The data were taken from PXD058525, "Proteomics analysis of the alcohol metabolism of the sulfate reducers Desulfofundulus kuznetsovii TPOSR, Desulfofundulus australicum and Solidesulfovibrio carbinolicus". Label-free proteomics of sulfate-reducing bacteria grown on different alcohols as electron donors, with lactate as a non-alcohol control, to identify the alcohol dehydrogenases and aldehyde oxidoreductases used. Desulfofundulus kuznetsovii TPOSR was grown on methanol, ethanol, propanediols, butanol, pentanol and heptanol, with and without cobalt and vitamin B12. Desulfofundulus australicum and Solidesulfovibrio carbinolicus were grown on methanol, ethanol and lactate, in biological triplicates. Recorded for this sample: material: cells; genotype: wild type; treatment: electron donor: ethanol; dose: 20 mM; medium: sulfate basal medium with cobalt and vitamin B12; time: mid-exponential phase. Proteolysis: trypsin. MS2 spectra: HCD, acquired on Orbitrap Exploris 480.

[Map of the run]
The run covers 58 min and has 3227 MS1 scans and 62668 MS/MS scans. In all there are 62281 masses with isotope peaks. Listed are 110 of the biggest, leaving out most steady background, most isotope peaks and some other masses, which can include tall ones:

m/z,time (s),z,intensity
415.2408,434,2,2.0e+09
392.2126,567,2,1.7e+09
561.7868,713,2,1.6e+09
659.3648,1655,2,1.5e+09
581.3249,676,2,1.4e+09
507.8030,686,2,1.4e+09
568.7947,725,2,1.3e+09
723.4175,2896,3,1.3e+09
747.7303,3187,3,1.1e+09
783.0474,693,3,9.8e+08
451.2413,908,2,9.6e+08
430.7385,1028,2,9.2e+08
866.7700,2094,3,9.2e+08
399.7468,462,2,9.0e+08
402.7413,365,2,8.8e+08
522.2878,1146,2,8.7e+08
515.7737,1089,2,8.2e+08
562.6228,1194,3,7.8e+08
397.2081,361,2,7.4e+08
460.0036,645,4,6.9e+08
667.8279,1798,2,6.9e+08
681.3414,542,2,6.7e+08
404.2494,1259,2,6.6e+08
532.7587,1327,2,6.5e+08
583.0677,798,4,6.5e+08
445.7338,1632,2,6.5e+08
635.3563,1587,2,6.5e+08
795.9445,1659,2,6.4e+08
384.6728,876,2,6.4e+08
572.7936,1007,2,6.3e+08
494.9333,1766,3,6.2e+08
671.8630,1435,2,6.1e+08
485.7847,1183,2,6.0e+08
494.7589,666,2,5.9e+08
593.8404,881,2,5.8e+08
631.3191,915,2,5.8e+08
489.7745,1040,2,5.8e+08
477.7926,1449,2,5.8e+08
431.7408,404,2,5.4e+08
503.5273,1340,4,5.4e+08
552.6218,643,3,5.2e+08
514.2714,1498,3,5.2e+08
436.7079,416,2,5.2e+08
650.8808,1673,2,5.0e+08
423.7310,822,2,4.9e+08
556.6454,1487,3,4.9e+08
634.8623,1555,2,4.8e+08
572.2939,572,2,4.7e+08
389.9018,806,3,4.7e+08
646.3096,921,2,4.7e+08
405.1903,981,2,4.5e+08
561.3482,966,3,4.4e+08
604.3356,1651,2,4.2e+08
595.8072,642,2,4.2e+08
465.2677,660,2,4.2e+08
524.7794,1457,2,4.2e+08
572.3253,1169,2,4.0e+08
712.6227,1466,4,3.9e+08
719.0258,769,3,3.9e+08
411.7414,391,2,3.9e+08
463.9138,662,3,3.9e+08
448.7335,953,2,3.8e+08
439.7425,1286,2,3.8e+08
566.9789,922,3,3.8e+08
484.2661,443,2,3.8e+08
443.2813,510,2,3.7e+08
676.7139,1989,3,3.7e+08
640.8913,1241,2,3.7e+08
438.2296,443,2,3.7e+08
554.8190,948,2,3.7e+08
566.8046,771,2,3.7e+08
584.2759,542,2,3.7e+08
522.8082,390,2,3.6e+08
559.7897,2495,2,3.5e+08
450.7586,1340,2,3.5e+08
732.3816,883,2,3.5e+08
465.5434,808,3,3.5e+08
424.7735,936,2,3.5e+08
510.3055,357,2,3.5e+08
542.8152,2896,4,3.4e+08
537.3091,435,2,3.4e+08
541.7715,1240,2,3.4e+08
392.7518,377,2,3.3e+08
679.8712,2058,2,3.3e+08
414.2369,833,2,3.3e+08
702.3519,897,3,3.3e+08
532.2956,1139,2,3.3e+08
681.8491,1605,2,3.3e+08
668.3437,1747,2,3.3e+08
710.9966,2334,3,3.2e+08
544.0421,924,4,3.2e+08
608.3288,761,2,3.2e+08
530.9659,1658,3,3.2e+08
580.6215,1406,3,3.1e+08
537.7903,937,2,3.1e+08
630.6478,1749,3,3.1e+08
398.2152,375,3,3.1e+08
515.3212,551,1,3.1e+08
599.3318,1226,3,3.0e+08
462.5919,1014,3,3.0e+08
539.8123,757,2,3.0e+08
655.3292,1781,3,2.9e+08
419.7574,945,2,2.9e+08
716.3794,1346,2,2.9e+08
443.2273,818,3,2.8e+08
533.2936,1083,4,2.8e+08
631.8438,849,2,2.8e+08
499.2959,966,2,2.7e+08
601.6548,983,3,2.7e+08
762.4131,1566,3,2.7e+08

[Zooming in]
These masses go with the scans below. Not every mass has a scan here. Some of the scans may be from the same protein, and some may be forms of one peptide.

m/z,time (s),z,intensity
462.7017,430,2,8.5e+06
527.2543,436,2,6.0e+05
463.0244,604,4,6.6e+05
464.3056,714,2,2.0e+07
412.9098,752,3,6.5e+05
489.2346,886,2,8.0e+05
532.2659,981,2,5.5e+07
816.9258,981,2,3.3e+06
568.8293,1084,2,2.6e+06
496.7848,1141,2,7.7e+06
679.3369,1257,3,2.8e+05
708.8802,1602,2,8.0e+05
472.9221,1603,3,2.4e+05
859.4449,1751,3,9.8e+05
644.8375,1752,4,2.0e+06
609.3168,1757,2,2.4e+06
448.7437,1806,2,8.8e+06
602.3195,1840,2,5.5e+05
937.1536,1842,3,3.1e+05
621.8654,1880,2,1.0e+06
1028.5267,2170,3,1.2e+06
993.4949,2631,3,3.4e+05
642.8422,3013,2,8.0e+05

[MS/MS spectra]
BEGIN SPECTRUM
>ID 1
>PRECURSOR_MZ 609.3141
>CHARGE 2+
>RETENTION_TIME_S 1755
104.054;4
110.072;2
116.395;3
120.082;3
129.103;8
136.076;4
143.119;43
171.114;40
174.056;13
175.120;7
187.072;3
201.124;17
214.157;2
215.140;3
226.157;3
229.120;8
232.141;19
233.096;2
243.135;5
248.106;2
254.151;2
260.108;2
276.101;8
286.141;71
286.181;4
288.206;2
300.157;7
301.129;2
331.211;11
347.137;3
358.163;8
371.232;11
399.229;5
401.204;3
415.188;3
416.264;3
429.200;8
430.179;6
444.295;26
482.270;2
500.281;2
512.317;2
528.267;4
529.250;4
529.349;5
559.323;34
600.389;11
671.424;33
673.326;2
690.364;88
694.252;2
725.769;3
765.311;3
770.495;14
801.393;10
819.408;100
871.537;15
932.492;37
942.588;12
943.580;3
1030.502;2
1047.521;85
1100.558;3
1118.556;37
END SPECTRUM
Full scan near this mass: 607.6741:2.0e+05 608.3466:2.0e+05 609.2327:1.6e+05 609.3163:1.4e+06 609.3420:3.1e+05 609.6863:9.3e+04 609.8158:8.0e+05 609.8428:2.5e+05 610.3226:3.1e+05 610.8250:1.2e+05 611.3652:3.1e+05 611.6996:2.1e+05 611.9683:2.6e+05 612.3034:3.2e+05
Interpreted peaks: 175.120 y1, 232.141 y2, 331.211 y3, 444.295 y4, 559.323 y5, 690.364 y6, 819.408 y7, 932.492 y8, 1047.521 y9, 1118.556 y10, 171.114 b2, 286.141 b3, 399.229 b4, 528.267 b5, 801.393 y7-18, 401.204 y7-18^2+, 1030.502 y9-17, 143.119 a2, 371.232 a4, 187.072 int. AD, 201.124 int. DL-28, 215.140 int. LE-28, 229.120 int. DL, 243.135 int. LE, 300.157 int. ADL, 358.163 int. DLE, 429.200 int. ADLE, 104.054 immonium M
Match: VADLEMDLVGR
Estimated probability: 0.90
From: DNA-binding response regulator (C3Y92_03715, A0A4P6HMR2, Solidesulfovibrio carbinolicus)

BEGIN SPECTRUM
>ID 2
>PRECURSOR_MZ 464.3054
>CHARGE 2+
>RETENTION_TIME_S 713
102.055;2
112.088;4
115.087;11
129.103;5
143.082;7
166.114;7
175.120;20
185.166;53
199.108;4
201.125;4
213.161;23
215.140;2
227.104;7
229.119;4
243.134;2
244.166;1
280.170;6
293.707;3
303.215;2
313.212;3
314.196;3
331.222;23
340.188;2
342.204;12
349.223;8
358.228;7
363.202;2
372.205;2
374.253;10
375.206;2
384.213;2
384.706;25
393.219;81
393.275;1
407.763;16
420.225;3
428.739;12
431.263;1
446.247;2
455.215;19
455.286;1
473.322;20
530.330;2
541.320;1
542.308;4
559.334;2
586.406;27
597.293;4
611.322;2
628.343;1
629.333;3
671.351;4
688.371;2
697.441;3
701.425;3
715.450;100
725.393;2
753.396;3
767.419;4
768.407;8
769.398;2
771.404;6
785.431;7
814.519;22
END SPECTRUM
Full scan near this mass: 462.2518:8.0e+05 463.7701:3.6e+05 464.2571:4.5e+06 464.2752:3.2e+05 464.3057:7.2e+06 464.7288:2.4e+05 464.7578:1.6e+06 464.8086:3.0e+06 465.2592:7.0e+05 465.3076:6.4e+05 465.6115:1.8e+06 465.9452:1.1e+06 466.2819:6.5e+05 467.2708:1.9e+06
Interpreted peaks: 175.120 y1, 303.215 y2, 374.253 y3, 473.322 y4, 586.406 y5, 293.707 y5^2+, 715.450 y6, 358.228 y6^2+, 814.519 y7, 407.763 y7^2+, 213.161 b2, 342.204 b3, 455.286 b4, 697.441 y6-18, 349.223 y6-18^2+, 185.166 a2, 201.125 int. VE-28, 215.140 int. EL-28, 229.119 int. VE, 243.134 int. EL, 102.055 immonium E, 112.088 immonium R-17
Match: IVELVAKR
Estimated probability: 0.99
From: Uncharacterized protein (C3Y92_04220, A0A4P6HYR1, Solidesulfovibrio carbinolicus)

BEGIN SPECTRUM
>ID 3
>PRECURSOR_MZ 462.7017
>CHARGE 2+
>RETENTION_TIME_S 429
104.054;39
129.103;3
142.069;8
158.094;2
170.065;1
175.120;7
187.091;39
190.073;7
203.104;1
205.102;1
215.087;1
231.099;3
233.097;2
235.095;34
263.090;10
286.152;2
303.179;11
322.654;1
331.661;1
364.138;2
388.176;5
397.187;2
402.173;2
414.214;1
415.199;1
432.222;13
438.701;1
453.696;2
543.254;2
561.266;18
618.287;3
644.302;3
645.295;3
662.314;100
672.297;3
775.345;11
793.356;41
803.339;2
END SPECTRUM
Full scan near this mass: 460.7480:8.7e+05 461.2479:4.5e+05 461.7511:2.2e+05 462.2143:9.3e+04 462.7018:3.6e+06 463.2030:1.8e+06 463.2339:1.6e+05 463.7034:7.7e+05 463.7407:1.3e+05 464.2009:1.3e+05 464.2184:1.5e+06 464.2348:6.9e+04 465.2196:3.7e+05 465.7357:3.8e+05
Interpreted peaks: 175.120 y1, 303.179 y2, 432.222 y3, 561.266 y4, 662.314 y5, 331.661 y5^2+, 793.356 y6, 263.090 b2, 364.138 b3, 158.094 y1-17, 286.152 y2-17, 414.214 y3-18, 415.199 y3-17, 543.254 y4-18, 644.302 y5-18, 322.654 y5-18^2+, 775.345 y6-18, 388.176 y6-18^2+, 235.095 a2, 453.696 precursor-18^2+, 203.104 int. TE-28, 205.102 int. MT-28, 215.087 int. MT-18, 231.099 int. TE, 233.097 int. MT, 104.054 immonium M
Match: MMTEEQR
Estimated probability: 0.99
From: Uncharacterized protein (C3Y92_18505, A0A4P6HPB3, Solidesulfovibrio carbinolicus)

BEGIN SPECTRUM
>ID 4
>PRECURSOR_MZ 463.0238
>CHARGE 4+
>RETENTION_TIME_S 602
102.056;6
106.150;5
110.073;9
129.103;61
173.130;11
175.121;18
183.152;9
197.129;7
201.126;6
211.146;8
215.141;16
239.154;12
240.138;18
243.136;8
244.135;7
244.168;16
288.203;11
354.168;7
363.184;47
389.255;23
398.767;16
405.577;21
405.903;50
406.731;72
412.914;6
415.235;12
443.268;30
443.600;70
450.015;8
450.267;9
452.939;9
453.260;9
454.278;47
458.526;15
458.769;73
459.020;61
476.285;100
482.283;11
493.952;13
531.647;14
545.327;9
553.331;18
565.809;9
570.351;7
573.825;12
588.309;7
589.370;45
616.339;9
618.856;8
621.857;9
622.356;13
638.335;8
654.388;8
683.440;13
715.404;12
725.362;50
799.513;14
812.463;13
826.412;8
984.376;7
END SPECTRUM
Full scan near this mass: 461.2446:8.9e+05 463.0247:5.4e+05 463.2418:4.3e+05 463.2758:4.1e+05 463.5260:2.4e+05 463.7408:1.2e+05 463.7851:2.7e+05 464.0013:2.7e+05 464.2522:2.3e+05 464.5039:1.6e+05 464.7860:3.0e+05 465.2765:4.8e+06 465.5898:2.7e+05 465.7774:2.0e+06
Interpreted peaks: 175.121 y1, 288.203 y2, 389.255 y3, 476.285 y4, 589.370 y5, 799.513 y7, 618.856 y11^2+, 412.914 y11^3+, 493.952 y13^3+, 531.647 y14^3+, 243.136 b4^2+, 239.154 b2-18, 240.138 b2-17, 565.809 b10-17^2+, 621.857 b11-18^2+, 622.356 b11-17^2+, 458.526 precursor-18^4+, 458.769 precursor-17^4+, 110.073 immonium H, 459.020 precursor-17^4+ 13C
Match: QKIDKGHDKPLLSTIR
Estimated probability: 0.99
From: DNA-binding response regulator (C3Y92_03715, A0A4P6HMR2, Solidesulfovibrio carbinolicus)

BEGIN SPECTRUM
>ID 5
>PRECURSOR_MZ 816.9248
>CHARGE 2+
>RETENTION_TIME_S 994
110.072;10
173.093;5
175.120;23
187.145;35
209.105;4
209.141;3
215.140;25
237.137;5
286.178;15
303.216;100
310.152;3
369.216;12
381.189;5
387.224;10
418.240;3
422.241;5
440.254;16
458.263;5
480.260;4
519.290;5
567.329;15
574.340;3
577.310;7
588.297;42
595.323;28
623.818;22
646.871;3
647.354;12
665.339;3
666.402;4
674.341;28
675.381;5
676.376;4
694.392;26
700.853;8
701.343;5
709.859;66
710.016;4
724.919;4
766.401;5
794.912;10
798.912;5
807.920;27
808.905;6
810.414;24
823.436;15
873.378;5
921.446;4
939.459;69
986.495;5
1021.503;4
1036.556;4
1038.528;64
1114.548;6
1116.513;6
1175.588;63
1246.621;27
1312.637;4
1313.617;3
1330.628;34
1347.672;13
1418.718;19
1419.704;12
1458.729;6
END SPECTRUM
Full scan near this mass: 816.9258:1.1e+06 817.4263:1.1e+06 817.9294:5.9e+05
Interpreted peaks: no assignments
Match: no reliable match

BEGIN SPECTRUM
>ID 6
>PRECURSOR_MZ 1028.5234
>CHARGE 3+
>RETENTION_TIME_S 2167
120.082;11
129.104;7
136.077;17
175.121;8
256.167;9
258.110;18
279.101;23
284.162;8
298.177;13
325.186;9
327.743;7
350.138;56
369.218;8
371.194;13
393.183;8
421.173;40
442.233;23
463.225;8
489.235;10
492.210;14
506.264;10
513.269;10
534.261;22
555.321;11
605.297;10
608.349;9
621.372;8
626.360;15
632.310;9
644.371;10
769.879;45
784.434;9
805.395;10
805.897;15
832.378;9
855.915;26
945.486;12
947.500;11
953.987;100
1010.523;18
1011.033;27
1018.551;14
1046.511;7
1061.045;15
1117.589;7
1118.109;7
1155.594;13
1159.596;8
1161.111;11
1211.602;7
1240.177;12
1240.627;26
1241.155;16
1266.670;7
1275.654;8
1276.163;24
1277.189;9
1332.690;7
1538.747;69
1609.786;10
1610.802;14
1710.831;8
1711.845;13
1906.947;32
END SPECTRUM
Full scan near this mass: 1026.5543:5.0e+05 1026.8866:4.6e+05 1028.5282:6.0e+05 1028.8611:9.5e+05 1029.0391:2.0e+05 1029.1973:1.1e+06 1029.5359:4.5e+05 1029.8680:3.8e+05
Interpreted peaks: 175.121 y1, 621.372 y5, 784.434 y6, 947.500 y7, 1018.551 y8, 1155.594 y9, 1538.747 y13, 769.879 y13^2+, 1609.786 y14, 805.395 y14^2+, 1710.831 y15, 855.915 y15^2+, 1906.947 y17, 953.987 y17^2+, 1010.523 y18^2+, 1061.045 y19^2+, 1117.589 y20^2+, 1161.111 y21^2+, 1211.602 y22^2+, 1275.654 y24^2+, 279.101 b2, 350.138 b3, 421.173 b4, 534.261 b5, 605.297 b6, 1266.670 y24-18^2+, 832.378 b9-18, 945.486 b10-18, 1046.511 b11-18, 1159.596 b12-18, 506.264 a5, 256.167 int. AAL, 258.110 int. DAA, 298.177 int. PVT, 369.218 int. PVTA, 371.194 int. DAAL, 136.077 immonium Y, 805.897 y14^2+ 13C, 1011.033 y18^2+ 13C, 1610.802 y14 13C, 1711.845 y15 13C
Match: YDAALAGTSLTLPVTAPGNDHAYYLYVAR
Estimated probability: 0.99
From: Daunorubicin biosynthesis sensory transduction protein DnrJ (C3Y92_16655, A0A4P6HNX6, Solidesulfovibrio carbinolicus)

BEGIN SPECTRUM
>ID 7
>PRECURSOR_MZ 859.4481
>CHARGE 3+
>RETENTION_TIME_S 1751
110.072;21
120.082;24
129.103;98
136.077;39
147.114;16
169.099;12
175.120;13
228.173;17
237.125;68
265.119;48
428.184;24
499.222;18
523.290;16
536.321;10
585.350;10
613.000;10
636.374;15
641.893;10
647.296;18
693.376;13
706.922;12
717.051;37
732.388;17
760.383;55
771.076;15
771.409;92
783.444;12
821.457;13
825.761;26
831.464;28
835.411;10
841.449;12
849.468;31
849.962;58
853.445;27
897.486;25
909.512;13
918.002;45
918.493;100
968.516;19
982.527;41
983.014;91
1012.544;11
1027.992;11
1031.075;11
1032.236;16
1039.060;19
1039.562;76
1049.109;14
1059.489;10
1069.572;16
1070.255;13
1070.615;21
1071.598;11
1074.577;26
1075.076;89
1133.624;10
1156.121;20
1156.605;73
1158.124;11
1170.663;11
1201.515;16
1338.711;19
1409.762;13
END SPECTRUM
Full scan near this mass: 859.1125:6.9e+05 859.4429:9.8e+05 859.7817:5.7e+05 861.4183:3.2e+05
Interpreted peaks: 175.120 y1, 849.468 y15^2+, 918.002 y16^2+, 982.527 y17^2+, 1039.060 y18^2+, 1074.577 y19^2+, 1156.121 y20^2+, 771.076 y20^3+, 265.119 b2, 428.184 b3, 499.222 b4, 237.125 a2, 853.445 precursor-17^3+, 110.072 immonium H, 120.082 immonium F, 136.077 immonium Y, 771.409 y20^3+ 13C, 1039.562 y18^2+ 13C, 1075.076 y19^2+ 13C
Match: TYYALEHGFNSRLDEVHAAILR selected as M+1
Estimated probability: 0.80
Other contenders: TYYALEHGFN(+0.98)SRLDEVHAAILR, 0.10
Deamidation and a 13C precursor both add about 1 Da.
From: Daunorubicin biosynthesis sensory transduction protein DnrJ (C3Y92_16655, A0A4P6HNX6, Solidesulfovibrio carbinolicus)

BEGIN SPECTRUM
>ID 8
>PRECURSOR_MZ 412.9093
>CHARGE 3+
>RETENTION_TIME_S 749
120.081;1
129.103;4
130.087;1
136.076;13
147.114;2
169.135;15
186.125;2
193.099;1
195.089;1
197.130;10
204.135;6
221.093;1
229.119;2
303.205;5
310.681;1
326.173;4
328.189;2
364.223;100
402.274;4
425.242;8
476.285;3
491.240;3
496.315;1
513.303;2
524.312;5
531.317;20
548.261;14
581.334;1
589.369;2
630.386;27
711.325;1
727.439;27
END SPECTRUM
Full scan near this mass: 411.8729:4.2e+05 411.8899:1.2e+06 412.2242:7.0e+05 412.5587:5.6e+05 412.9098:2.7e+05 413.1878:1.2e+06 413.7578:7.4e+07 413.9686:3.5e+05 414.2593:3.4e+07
Interpreted peaks: 476.285 y4, 589.369 y5, 195.089 b2, 186.125 y3-18^2+, 513.303 y9-17^2+, 581.334 y10-18^2+
Match: GHDKPLLSTIR
Estimated probability: 0.90
From: DNA-binding response regulator (C3Y92_03715, A0A4P6HMR2, Solidesulfovibrio carbinolicus)
Another precursor seems to contribute: VPVEVVGK [z=2] - 147.114 y1, 197.130 b2, 204.135 y2, 303.205 y3, 402.274 y4, 425.242 b4, 524.312 b5, 531.317 y5, 630.386 y6, 727.439 y7

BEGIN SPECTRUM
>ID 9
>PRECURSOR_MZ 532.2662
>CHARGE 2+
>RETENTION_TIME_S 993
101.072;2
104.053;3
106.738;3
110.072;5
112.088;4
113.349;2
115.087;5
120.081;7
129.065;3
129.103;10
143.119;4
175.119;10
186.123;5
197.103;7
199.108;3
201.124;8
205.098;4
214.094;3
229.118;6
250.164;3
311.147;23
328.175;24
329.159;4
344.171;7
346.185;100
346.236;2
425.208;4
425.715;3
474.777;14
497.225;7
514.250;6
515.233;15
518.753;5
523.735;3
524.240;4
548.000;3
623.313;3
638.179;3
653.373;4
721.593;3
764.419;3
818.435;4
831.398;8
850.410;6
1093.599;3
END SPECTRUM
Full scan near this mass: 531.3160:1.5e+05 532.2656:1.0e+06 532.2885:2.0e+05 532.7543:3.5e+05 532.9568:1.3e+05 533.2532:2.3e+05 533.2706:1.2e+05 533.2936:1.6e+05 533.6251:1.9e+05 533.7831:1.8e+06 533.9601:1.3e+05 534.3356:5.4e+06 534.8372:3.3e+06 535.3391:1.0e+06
Interpreted peaks: no assignments
Match: no peptide assigned

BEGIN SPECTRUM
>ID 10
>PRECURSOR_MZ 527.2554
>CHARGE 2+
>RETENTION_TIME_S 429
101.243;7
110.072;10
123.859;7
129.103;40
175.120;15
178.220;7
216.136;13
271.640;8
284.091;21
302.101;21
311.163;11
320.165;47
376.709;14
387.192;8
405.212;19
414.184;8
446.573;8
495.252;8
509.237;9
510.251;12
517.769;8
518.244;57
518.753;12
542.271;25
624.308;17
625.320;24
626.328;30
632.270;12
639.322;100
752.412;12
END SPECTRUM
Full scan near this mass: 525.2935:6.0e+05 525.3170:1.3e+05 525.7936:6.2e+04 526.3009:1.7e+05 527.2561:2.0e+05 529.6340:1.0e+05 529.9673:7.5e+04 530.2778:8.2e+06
Interpreted peaks: 175.120 y1, 405.212 y3, 542.271 y4, 271.640 y4^2+, 639.322 y5, 320.165 y5^2+, 752.412 y6, 376.709 y6^2+, 302.101 b3, 311.163 y5-18^2+, 284.091 b3-18, 518.244 precursor-18^2+, 110.072 immonium H
Match: EGDLPHTER
Estimated probability: 0.99
From: Daunorubicin biosynthesis sensory transduction protein DnrJ (C3Y92_16655, A0A4P6HNX6, Solidesulfovibrio carbinolicus)

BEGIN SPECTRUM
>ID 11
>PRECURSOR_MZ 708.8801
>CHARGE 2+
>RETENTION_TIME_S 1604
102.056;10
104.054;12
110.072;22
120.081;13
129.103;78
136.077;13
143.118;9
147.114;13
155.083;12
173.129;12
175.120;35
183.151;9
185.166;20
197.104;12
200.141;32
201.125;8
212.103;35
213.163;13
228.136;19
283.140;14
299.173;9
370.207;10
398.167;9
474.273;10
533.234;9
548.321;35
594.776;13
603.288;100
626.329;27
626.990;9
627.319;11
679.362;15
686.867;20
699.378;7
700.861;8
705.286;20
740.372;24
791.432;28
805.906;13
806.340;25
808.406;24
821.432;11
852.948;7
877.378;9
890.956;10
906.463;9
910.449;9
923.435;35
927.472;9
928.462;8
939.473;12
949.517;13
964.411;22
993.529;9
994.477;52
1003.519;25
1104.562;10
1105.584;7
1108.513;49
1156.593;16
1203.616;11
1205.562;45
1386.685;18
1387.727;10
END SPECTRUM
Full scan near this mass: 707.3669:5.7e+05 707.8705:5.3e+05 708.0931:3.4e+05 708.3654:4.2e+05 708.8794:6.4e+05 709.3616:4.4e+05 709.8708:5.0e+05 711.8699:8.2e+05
Interpreted peaks: 175.120 y1, 791.432 y7, 906.463 y8, 1003.519 y9, 1104.562 y10, 1203.616 y11, 626.329 b6, 927.472 b9, 197.104 b2-17, 910.449 b9-17, 104.054 immonium M
Match: GRVTPDMLGIMAR
Estimated probability: 0.99
From: Pseudouridine synthase (C3Y92_11265, A0A4P6HKS6, Solidesulfovibrio carbinolicus)
Another precursor seems to contribute: LVPNADEMPLYR [z=2] - 548.321 y4, 679.362 y5, 808.406 y6, 923.435 y7, 994.477 y8, 1108.513 y9, 1205.562 y10

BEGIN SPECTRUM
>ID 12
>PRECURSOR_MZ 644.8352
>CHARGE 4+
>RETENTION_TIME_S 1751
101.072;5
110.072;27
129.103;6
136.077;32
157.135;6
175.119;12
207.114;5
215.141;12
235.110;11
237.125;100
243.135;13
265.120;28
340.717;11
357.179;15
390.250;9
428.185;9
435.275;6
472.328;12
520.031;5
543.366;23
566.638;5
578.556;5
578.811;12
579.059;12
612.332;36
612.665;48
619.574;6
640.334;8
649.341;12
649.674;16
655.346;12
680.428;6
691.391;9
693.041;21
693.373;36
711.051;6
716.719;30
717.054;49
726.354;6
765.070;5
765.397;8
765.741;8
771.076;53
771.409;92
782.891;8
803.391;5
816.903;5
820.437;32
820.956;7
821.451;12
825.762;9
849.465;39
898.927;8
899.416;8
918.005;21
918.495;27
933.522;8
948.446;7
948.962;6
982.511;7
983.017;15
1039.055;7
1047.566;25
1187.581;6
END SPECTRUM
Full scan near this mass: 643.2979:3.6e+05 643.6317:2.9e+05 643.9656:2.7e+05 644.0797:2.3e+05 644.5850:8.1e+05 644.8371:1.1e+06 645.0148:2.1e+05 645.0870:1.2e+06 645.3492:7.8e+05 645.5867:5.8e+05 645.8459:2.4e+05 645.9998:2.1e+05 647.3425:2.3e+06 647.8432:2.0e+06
Interpreted peaks: 175.119 y1, 472.328 y4, 543.366 y5, 680.428 y6, 340.717 y6^2+, 390.250 y7^2+, 820.956 y14^2+, 849.465 y15^2+, 566.638 y15^3+, 612.332 y16^3+, 982.511 y17^2+, 655.346 y17^3+, 1039.055 y18^2+, 693.041 y18^3+, 716.719 y19^3+, 771.076 y20^3+, 578.556 y20^4+, 265.120 b2, 428.185 b3, 898.927 b15^2+, 237.125 a2, 640.334 precursor-17^4+, 207.114 int. YA-28, 215.141 int. LE-28, 235.110 int. YA, 243.135 int. LE, 110.072 immonium H, 136.077 immonium Y, 578.811 y20^4+ 13C, 579.059 y20^4+ 13C2, 612.665 y16^3+ 13C, 693.373 y18^3+ 13C, 717.054 y19^3+ 13C, 771.409 y20^3+ 13C, 821.451 y14^2+ 13C, 983.017 y17^2+ 13C
Match: TYYALEHGFNSRLDEVHAAILR selected as M+1
Estimated probability: 0.99
From: Daunorubicin biosynthesis sensory transduction protein DnrJ (C3Y92_16655, A0A4P6HNX6, Solidesulfovibrio carbinolicus)

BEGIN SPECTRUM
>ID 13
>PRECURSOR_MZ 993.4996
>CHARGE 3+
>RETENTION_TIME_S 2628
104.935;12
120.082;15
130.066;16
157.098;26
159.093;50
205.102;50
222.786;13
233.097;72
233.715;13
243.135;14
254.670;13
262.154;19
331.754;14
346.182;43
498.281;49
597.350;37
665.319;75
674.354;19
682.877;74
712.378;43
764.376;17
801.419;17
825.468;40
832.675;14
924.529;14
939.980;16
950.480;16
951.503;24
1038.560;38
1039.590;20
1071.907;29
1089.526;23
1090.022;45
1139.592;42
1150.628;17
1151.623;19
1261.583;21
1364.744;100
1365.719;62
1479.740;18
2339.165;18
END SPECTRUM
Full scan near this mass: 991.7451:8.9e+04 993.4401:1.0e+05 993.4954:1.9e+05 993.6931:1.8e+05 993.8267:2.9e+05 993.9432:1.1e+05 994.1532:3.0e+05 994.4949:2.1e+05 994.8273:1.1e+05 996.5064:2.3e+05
Interpreted peaks: 262.154 y2, 498.281 y4, 597.350 y5, 712.378 y6, 825.468 y7, 924.529 y8, 1038.560 y9, 1364.744 y12, 682.877 y12^2+, 1479.740 y13, 1089.526 y18^2+, 233.097 b2, 346.182 b3, 801.419 b7, 674.354 y12-17^2+, 205.102 a2, 243.135 int. LE, 120.082 immonium F, 159.093 immonium W, 1090.022 y18^2+ 13C
Match: TMLLENVWDYSFDPQTNVIDVHVSR
Estimated probability: 0.90
From: DNA-binding response regulator (C3Y92_03715, A0A4P6HMR2, Solidesulfovibrio carbinolicus)

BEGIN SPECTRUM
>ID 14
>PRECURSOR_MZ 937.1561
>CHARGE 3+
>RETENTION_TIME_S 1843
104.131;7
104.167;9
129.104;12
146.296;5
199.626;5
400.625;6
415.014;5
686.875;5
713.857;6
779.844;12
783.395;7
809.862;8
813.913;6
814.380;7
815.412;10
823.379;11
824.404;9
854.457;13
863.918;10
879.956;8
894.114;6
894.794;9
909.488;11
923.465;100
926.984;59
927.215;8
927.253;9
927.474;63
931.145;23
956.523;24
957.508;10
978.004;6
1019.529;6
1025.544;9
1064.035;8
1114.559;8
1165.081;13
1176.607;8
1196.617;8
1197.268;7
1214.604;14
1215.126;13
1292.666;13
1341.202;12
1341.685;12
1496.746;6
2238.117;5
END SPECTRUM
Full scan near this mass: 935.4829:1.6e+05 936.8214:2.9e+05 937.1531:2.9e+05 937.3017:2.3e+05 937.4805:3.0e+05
Interpreted peaks: 854.457 y7, 813.913 y14^2+, 926.984 y16^2+, 956.523 b10, 978.004 b19^2+, 931.145 precursor-17^3+
Match: KPGVVTTASDPEGRPTVFDGLPEPWR selected as M+1
Estimated probability: 0.60
From: Pseudouridine synthase (C3Y92_11265, A0A4P6HKS6, Solidesulfovibrio carbinolicus), if the peptide is right

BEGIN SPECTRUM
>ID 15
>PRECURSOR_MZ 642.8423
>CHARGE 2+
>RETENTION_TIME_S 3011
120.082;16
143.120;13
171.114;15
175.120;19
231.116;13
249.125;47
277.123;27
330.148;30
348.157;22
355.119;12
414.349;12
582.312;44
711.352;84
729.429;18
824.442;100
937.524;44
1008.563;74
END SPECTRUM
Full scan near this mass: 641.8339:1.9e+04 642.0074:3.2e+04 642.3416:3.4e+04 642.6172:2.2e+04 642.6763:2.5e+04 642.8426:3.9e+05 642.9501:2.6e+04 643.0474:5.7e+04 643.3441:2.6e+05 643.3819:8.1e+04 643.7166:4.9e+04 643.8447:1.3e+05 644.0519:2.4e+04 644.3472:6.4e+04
Interpreted peaks: 175.120 y1, 582.312 y4, 711.352 y5, 824.442 y6, 937.524 y7, 1008.563 y8, 277.123 b2, 348.157 b3, 330.148 b3-18, 249.125 a2, 120.082 immonium F
Match: EFALLEYLMR
Estimated probability: 0.99
From: DNA-binding response regulator (C3Y92_03715, A0A4P6HMR2, Solidesulfovibrio carbinolicus)

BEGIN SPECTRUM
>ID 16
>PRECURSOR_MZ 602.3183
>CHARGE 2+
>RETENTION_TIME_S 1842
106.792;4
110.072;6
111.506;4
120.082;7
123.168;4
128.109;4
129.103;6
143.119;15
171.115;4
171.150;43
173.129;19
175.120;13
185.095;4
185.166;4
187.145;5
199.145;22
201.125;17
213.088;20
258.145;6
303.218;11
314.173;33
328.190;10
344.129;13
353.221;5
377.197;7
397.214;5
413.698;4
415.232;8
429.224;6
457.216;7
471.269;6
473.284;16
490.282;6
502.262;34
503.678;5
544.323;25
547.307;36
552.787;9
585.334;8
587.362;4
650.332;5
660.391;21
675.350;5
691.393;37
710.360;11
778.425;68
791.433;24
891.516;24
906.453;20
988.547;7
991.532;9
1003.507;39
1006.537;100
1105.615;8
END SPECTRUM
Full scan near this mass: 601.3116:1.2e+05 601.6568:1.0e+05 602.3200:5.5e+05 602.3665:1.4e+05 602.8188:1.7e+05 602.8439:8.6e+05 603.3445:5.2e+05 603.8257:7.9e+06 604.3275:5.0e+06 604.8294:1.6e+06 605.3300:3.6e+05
Against scan 11, this peptide measures about 213.12 Da lighter. The peaks in common include scan 11's y1, y7, y8 and y9.
Interpreted peaks: 175.120 y1, 377.197 y3, 490.282 y4, 547.307 y5, 660.391 y6, 791.433 y7, 906.453 y8, 1003.507 y9, 502.262 y9^2+, 552.787 y10^2+, 201.125 b2, 173.129 a2, 344.129 int. PDM, 457.216 int. PDML
Match: VTPDMLGIMAR
Estimated probability: 0.99
From: Pseudouridine synthase (C3Y92_11265, A0A4P6HKS6, Solidesulfovibrio carbinolicus)
Another precursor seems to contribute: VVDLSFAGGLAR [z=2] - 199.145 b2, 314.173 b3, 473.284 y5, 544.323 y6, 691.393 y7, 778.425 y8, 891.516 y9, 1006.537 y10, 1105.615 y11

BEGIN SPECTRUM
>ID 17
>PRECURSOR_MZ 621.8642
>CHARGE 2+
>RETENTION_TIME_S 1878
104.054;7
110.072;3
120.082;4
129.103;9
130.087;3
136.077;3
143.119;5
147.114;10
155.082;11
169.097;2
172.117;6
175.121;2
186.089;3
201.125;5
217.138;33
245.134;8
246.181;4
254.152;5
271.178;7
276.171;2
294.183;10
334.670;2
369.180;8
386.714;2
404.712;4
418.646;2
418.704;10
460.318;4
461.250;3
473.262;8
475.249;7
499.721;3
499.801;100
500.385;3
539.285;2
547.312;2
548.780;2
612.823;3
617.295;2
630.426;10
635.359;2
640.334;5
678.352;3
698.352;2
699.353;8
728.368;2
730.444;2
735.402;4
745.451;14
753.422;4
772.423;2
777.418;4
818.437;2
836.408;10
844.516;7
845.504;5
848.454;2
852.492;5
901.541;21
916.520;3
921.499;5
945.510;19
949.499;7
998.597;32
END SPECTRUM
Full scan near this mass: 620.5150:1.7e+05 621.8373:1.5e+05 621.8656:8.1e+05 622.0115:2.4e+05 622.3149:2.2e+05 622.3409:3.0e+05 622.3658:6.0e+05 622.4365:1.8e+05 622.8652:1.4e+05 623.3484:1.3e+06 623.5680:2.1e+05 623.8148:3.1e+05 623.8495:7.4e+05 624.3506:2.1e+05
Interpreted peaks: 147.114 y1, 246.181 y2, 460.318 y4, 630.426 y6, 745.451 y7, 844.516 y8, 901.541 y9, 998.597 y10, 499.801 y10^2+, 245.134 b2, 129.103 y1-18, 130.087 y1-17, 217.138 a2, 155.082 int. PG, 254.152 int. PGV, 369.180 int. PGVD, 539.285 int. PGVDGL, 104.054 immonium M
Match: MLPGVDGLTIVK
Estimated probability: 0.99
From: DNA-binding response regulator (C3Y92_03715, A0A4P6HMR2, Solidesulfovibrio carbinolicus)
Another precursor seems to contribute: AGGIPAVMSELAK [z=2] - 186.089 b3, 547.312 y5, 678.352 y6, 777.418 y7, 945.510 y9

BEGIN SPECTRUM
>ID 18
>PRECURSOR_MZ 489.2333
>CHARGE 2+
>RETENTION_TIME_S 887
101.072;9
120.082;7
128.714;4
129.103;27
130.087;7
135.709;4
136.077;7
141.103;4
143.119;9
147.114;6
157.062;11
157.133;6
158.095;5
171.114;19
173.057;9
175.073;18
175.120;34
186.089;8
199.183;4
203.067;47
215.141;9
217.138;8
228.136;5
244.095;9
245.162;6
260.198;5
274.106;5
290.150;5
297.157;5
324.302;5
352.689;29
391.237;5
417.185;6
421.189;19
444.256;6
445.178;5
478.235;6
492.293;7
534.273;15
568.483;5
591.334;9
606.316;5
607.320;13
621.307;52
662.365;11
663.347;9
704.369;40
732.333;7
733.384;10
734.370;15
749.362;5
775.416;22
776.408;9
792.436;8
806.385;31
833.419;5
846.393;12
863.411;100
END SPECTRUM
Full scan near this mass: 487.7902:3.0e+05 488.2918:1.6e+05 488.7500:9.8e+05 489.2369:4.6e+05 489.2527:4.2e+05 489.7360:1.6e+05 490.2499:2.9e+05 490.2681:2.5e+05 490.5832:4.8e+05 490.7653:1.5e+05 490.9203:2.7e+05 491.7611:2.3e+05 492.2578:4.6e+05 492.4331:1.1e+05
Interpreted peaks: 147.114 y1, 260.198 y2, 391.237 y3, 492.293 y4, 607.320 y5, 704.369 y6, 352.689 y6^2+, 775.416 y7, 203.067 b2, 274.106 b3, 129.103 y1-18, 130.087 y1-17, 175.073 a2, 445.178 int. PDTM
Match: SDAPDTMLK
Estimated probability: 0.90
From: DNA-binding response regulator (C3Y92_03715, A0A4P6HMR2, Solidesulfovibrio carbinolicus)

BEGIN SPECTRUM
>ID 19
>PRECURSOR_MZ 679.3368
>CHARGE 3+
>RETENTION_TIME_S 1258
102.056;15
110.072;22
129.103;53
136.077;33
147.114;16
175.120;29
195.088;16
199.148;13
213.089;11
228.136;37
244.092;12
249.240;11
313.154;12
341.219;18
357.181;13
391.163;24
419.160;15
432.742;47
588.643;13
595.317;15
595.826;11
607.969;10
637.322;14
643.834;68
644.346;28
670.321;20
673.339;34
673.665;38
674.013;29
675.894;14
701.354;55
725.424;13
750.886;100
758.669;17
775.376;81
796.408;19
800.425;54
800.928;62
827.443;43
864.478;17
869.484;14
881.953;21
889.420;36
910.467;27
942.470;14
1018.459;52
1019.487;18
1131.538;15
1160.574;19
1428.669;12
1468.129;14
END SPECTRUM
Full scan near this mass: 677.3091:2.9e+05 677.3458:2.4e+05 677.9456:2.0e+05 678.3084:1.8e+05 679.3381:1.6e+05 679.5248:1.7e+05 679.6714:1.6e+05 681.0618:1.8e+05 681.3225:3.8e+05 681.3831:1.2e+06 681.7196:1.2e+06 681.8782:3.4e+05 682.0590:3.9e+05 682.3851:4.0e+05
Interpreted peaks: 175.120 y1, 864.478 y7, 432.742 y7^2+, 643.834 y11^2+, 701.354 y12^2+, 750.886 y13^2+, 800.425 y14^2+, 881.953 y15^2+, 910.467 y16^2+, 419.160 b4-18, 102.056 a1, 673.339 precursor-18^3+, 673.665 precursor-17^3+, 199.148 int. VV, 110.072 immonium H, 136.077 immonium Y, 800.928 y14^2+ 13C
Match: ESGYVVDHVADGREALYR
Estimated probability: 0.90
From: DNA-binding response regulator (C3Y92_03715, A0A4P6HMR2, Solidesulfovibrio carbinolicus)

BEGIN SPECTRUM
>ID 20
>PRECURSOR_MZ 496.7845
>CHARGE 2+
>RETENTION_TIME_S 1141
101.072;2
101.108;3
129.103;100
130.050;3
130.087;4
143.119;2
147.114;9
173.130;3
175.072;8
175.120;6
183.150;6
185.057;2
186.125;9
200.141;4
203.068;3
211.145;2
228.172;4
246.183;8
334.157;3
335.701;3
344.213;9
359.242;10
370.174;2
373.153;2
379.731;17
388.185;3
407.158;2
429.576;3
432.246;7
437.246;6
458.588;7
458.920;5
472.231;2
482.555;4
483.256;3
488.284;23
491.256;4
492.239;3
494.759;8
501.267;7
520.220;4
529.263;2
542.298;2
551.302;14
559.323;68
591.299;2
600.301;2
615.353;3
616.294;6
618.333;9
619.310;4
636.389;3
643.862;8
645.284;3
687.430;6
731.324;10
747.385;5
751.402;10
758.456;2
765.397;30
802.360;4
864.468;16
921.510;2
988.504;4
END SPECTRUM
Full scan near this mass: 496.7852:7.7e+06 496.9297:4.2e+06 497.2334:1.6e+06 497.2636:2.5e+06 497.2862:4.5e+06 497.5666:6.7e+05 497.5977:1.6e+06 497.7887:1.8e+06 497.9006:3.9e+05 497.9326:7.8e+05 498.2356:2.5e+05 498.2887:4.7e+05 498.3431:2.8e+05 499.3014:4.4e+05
Interpreted peaks: 147.114 y1, 246.183 y2, 432.246 y4, 765.397 y6, 864.468 y7, 228.172 b2, 747.385 b6, 129.103 y1-18, 130.087 y1-17, 211.145 b2-17, 101.108 a1
Match: KVFWGEVK
Estimated probability: 0.99
From: Uncharacterized protein (C3Y92_18505, A0A4P6HPB3, Solidesulfovibrio carbinolicus)

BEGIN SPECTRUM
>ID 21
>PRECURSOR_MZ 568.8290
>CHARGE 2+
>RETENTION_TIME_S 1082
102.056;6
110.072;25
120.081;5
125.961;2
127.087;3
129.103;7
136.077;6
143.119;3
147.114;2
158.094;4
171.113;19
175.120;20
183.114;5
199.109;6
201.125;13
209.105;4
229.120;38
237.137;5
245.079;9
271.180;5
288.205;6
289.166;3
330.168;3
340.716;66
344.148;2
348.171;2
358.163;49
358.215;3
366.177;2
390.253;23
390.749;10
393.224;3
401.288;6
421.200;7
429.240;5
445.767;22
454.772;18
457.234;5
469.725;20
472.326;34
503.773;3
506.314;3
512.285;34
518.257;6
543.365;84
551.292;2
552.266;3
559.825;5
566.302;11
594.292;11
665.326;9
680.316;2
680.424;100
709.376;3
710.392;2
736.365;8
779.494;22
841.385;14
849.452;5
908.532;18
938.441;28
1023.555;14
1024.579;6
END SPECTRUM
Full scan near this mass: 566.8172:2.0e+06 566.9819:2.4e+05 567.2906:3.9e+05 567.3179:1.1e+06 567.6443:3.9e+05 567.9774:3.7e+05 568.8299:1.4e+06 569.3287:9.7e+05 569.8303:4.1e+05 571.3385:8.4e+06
Interpreted peaks: 175.120 y1, 288.205 y2, 401.288 y3, 472.326 y4, 543.365 y5, 680.424 y6, 340.716 y6^2+, 779.494 y7, 390.253 y7^2+, 908.532 y8, 454.772 y8^2+, 1023.555 y9, 512.285 y9^2+, 229.120 b2, 358.163 b3, 457.234 b4, 594.292 b5, 665.326 b6, 736.365 b7, 849.452 b8, 158.094 y1-17, 271.180 y2-17, 445.767 y8-18^2+, 503.773 y9-17^2+, 201.125 a2, 330.168 a3, 559.825 precursor-18^2+, 209.105 int. HA, 237.137 int. VH, 245.079 int. DE, 344.148 int. DEV, 348.171 int. EVH-18, 366.177 int. EVH, 393.224 int. HAAI, 102.056 immonium E, 110.072 immonium H
Match: LDEVHAAILR
Estimated probability: 0.99
From: Daunorubicin biosynthesis sensory transduction protein DnrJ (C3Y92_16655, A0A4P6HNX6, Solidesulfovibrio carbinolicus)

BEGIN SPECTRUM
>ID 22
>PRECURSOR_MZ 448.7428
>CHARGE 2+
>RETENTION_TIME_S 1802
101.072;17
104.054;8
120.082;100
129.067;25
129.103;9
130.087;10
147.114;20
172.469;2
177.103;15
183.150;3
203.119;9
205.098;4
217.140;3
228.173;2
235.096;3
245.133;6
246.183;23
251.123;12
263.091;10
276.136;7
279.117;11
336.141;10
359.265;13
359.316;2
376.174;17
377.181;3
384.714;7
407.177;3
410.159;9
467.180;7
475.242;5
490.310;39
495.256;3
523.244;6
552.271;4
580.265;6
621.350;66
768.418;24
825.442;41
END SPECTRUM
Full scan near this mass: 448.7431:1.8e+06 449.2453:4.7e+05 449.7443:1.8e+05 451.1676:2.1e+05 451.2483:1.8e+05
Interpreted peaks: 147.114 y1, 246.183 y2, 359.265 y3, 490.310 y4, 621.350 y5, 768.418 y6, 384.714 y6^2+, 825.442 y7, 129.067 b2, 276.136 b3, 407.177 b4, 129.103 y1-18, 130.087 y1-17, 228.173 y2-18, 101.072 a2, 177.103 int. GF-28, 205.098 int. GF, 217.140 int. ML-28, 235.096 int. MM-28, 245.133 int. ML, 251.123 int. FM-28, 263.091 int. MM, 279.117 int. FM, 336.141 int. GFM, 376.174 int. MML, 410.159 int. FMM, 467.180 int. GFMM, 475.242 int. MMLV, 523.244 int. FMML, 104.054 immonium M, 120.082 immonium F
Match: AGFMMLVK
Estimated probability: 0.99
From: Uncharacterized protein (C3Y92_04220, A0A4P6HYR1, Solidesulfovibrio carbinolicus)

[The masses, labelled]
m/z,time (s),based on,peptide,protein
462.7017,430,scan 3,MMTEEQR,Uncharacterized protein (A0A4P6HPB3)
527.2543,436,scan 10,EGDLPHTER,Daunorubicin biosynthesis sensory transduction protein DnrJ (A0A4P6HNX6)
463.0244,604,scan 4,QKIDKGHDKPLLSTIR,DNA-binding response regulator (A0A4P6HMR2)
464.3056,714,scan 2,IVELVAKR,Uncharacterized protein (A0A4P6HYR1)
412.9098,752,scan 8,GHDKPLLSTIR,DNA-binding response regulator (A0A4P6HMR2)
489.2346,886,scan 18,SDAPDTMLK,DNA-binding response regulator (A0A4P6HMR2)
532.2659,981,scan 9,not assigned,-
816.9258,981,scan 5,not assigned,-
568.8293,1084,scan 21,LDEVHAAILR,Daunorubicin biosynthesis sensory transduction protein DnrJ (A0A4P6HNX6)
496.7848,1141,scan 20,KVFWGEVK,Uncharacterized protein (A0A4P6HPB3)
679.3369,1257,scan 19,ESGYVVDHVADGREALYR,DNA-binding response regulator (A0A4P6HMR2)
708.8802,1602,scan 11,GRVTPDMLGIMAR,Pseudouridine synthase (A0A4P6HKS6)
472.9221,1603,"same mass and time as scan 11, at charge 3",GRVTPDMLGIMAR,Pseudouridine synthase (A0A4P6HKS6)
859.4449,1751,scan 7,TYYALEHGFNSRLDEVHAAILR selected as M+1 (uncertain),Daunorubicin biosynthesis sensory transduction protein DnrJ (A0A4P6HNX6)
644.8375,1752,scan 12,TYYALEHGFNSRLDEVHAAILR selected as M+1,Daunorubicin biosynthesis sensory transduction protein DnrJ (A0A4P6HNX6)
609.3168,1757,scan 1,VADLEMDLVGR,DNA-binding response regulator (A0A4P6HMR2)
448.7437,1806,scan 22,AGFMMLVK,Uncharacterized protein (A0A4P6HYR1)
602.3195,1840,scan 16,VTPDMLGIMAR,Pseudouridine synthase (A0A4P6HKS6)
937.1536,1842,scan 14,KPGVVTTASDPEGRPTVFDGLPEPWR selected as M+1 (uncertain),"Pseudouridine synthase (A0A4P6HKS6), if the peptide is right"
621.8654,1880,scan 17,MLPGVDGLTIVK,DNA-binding response regulator (A0A4P6HMR2)
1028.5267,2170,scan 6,YDAALAGTSLTLPVTAPGNDHAYYLYVAR,Daunorubicin biosynthesis sensory transduction protein DnrJ (A0A4P6HNX6)
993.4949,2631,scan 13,TMLLENVWDYSFDPQTNVIDVHVSR,DNA-binding response regulator (A0A4P6HMR2)
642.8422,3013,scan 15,EFALLEYLMR,DNA-binding response regulator (A0A4P6HMR2)

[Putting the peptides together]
- Scans 1, 4, 8, 13, 15, 17, 18 and 19: 8 peptides of DNA-binding response regulator (C3Y92_03715, A0A4P6HMR2, Solidesulfovibrio carbinolicus). These scans cover residues 22-39, 53-64, 121-140, 155-164, 173-197 and 200-215 of its 225 residues.
- Scans 2 and 22: 2 peptides of Uncharacterized protein (C3Y92_04220, A0A4P6HYR1, Solidesulfovibrio carbinolicus). These scans cover residues 2-9 and 89-96 of its 184 residues.
- Scans 3 and 20: 2 peptides of Uncharacterized protein (C3Y92_18505, A0A4P6HPB3, Solidesulfovibrio carbinolicus). These scans cover residues 1-15 of its 62 residues.
- Scans 6, 7, 10, 12 and 21: 4 peptides of Daunorubicin biosynthesis sensory transduction protein DnrJ (C3Y92_16655, A0A4P6HNX6, Solidesulfovibrio carbinolicus). These scans cover residues 219-240, 260-288 and 327-335 of its 373 residues.
- Scans 11 and 16: 2 peptides of Pseudouridine synthase (C3Y92_11265, A0A4P6HKS6, Solidesulfovibrio carbinolicus). These scans cover residues 150-162 of its 322 residues. Scan 14 may belong here too.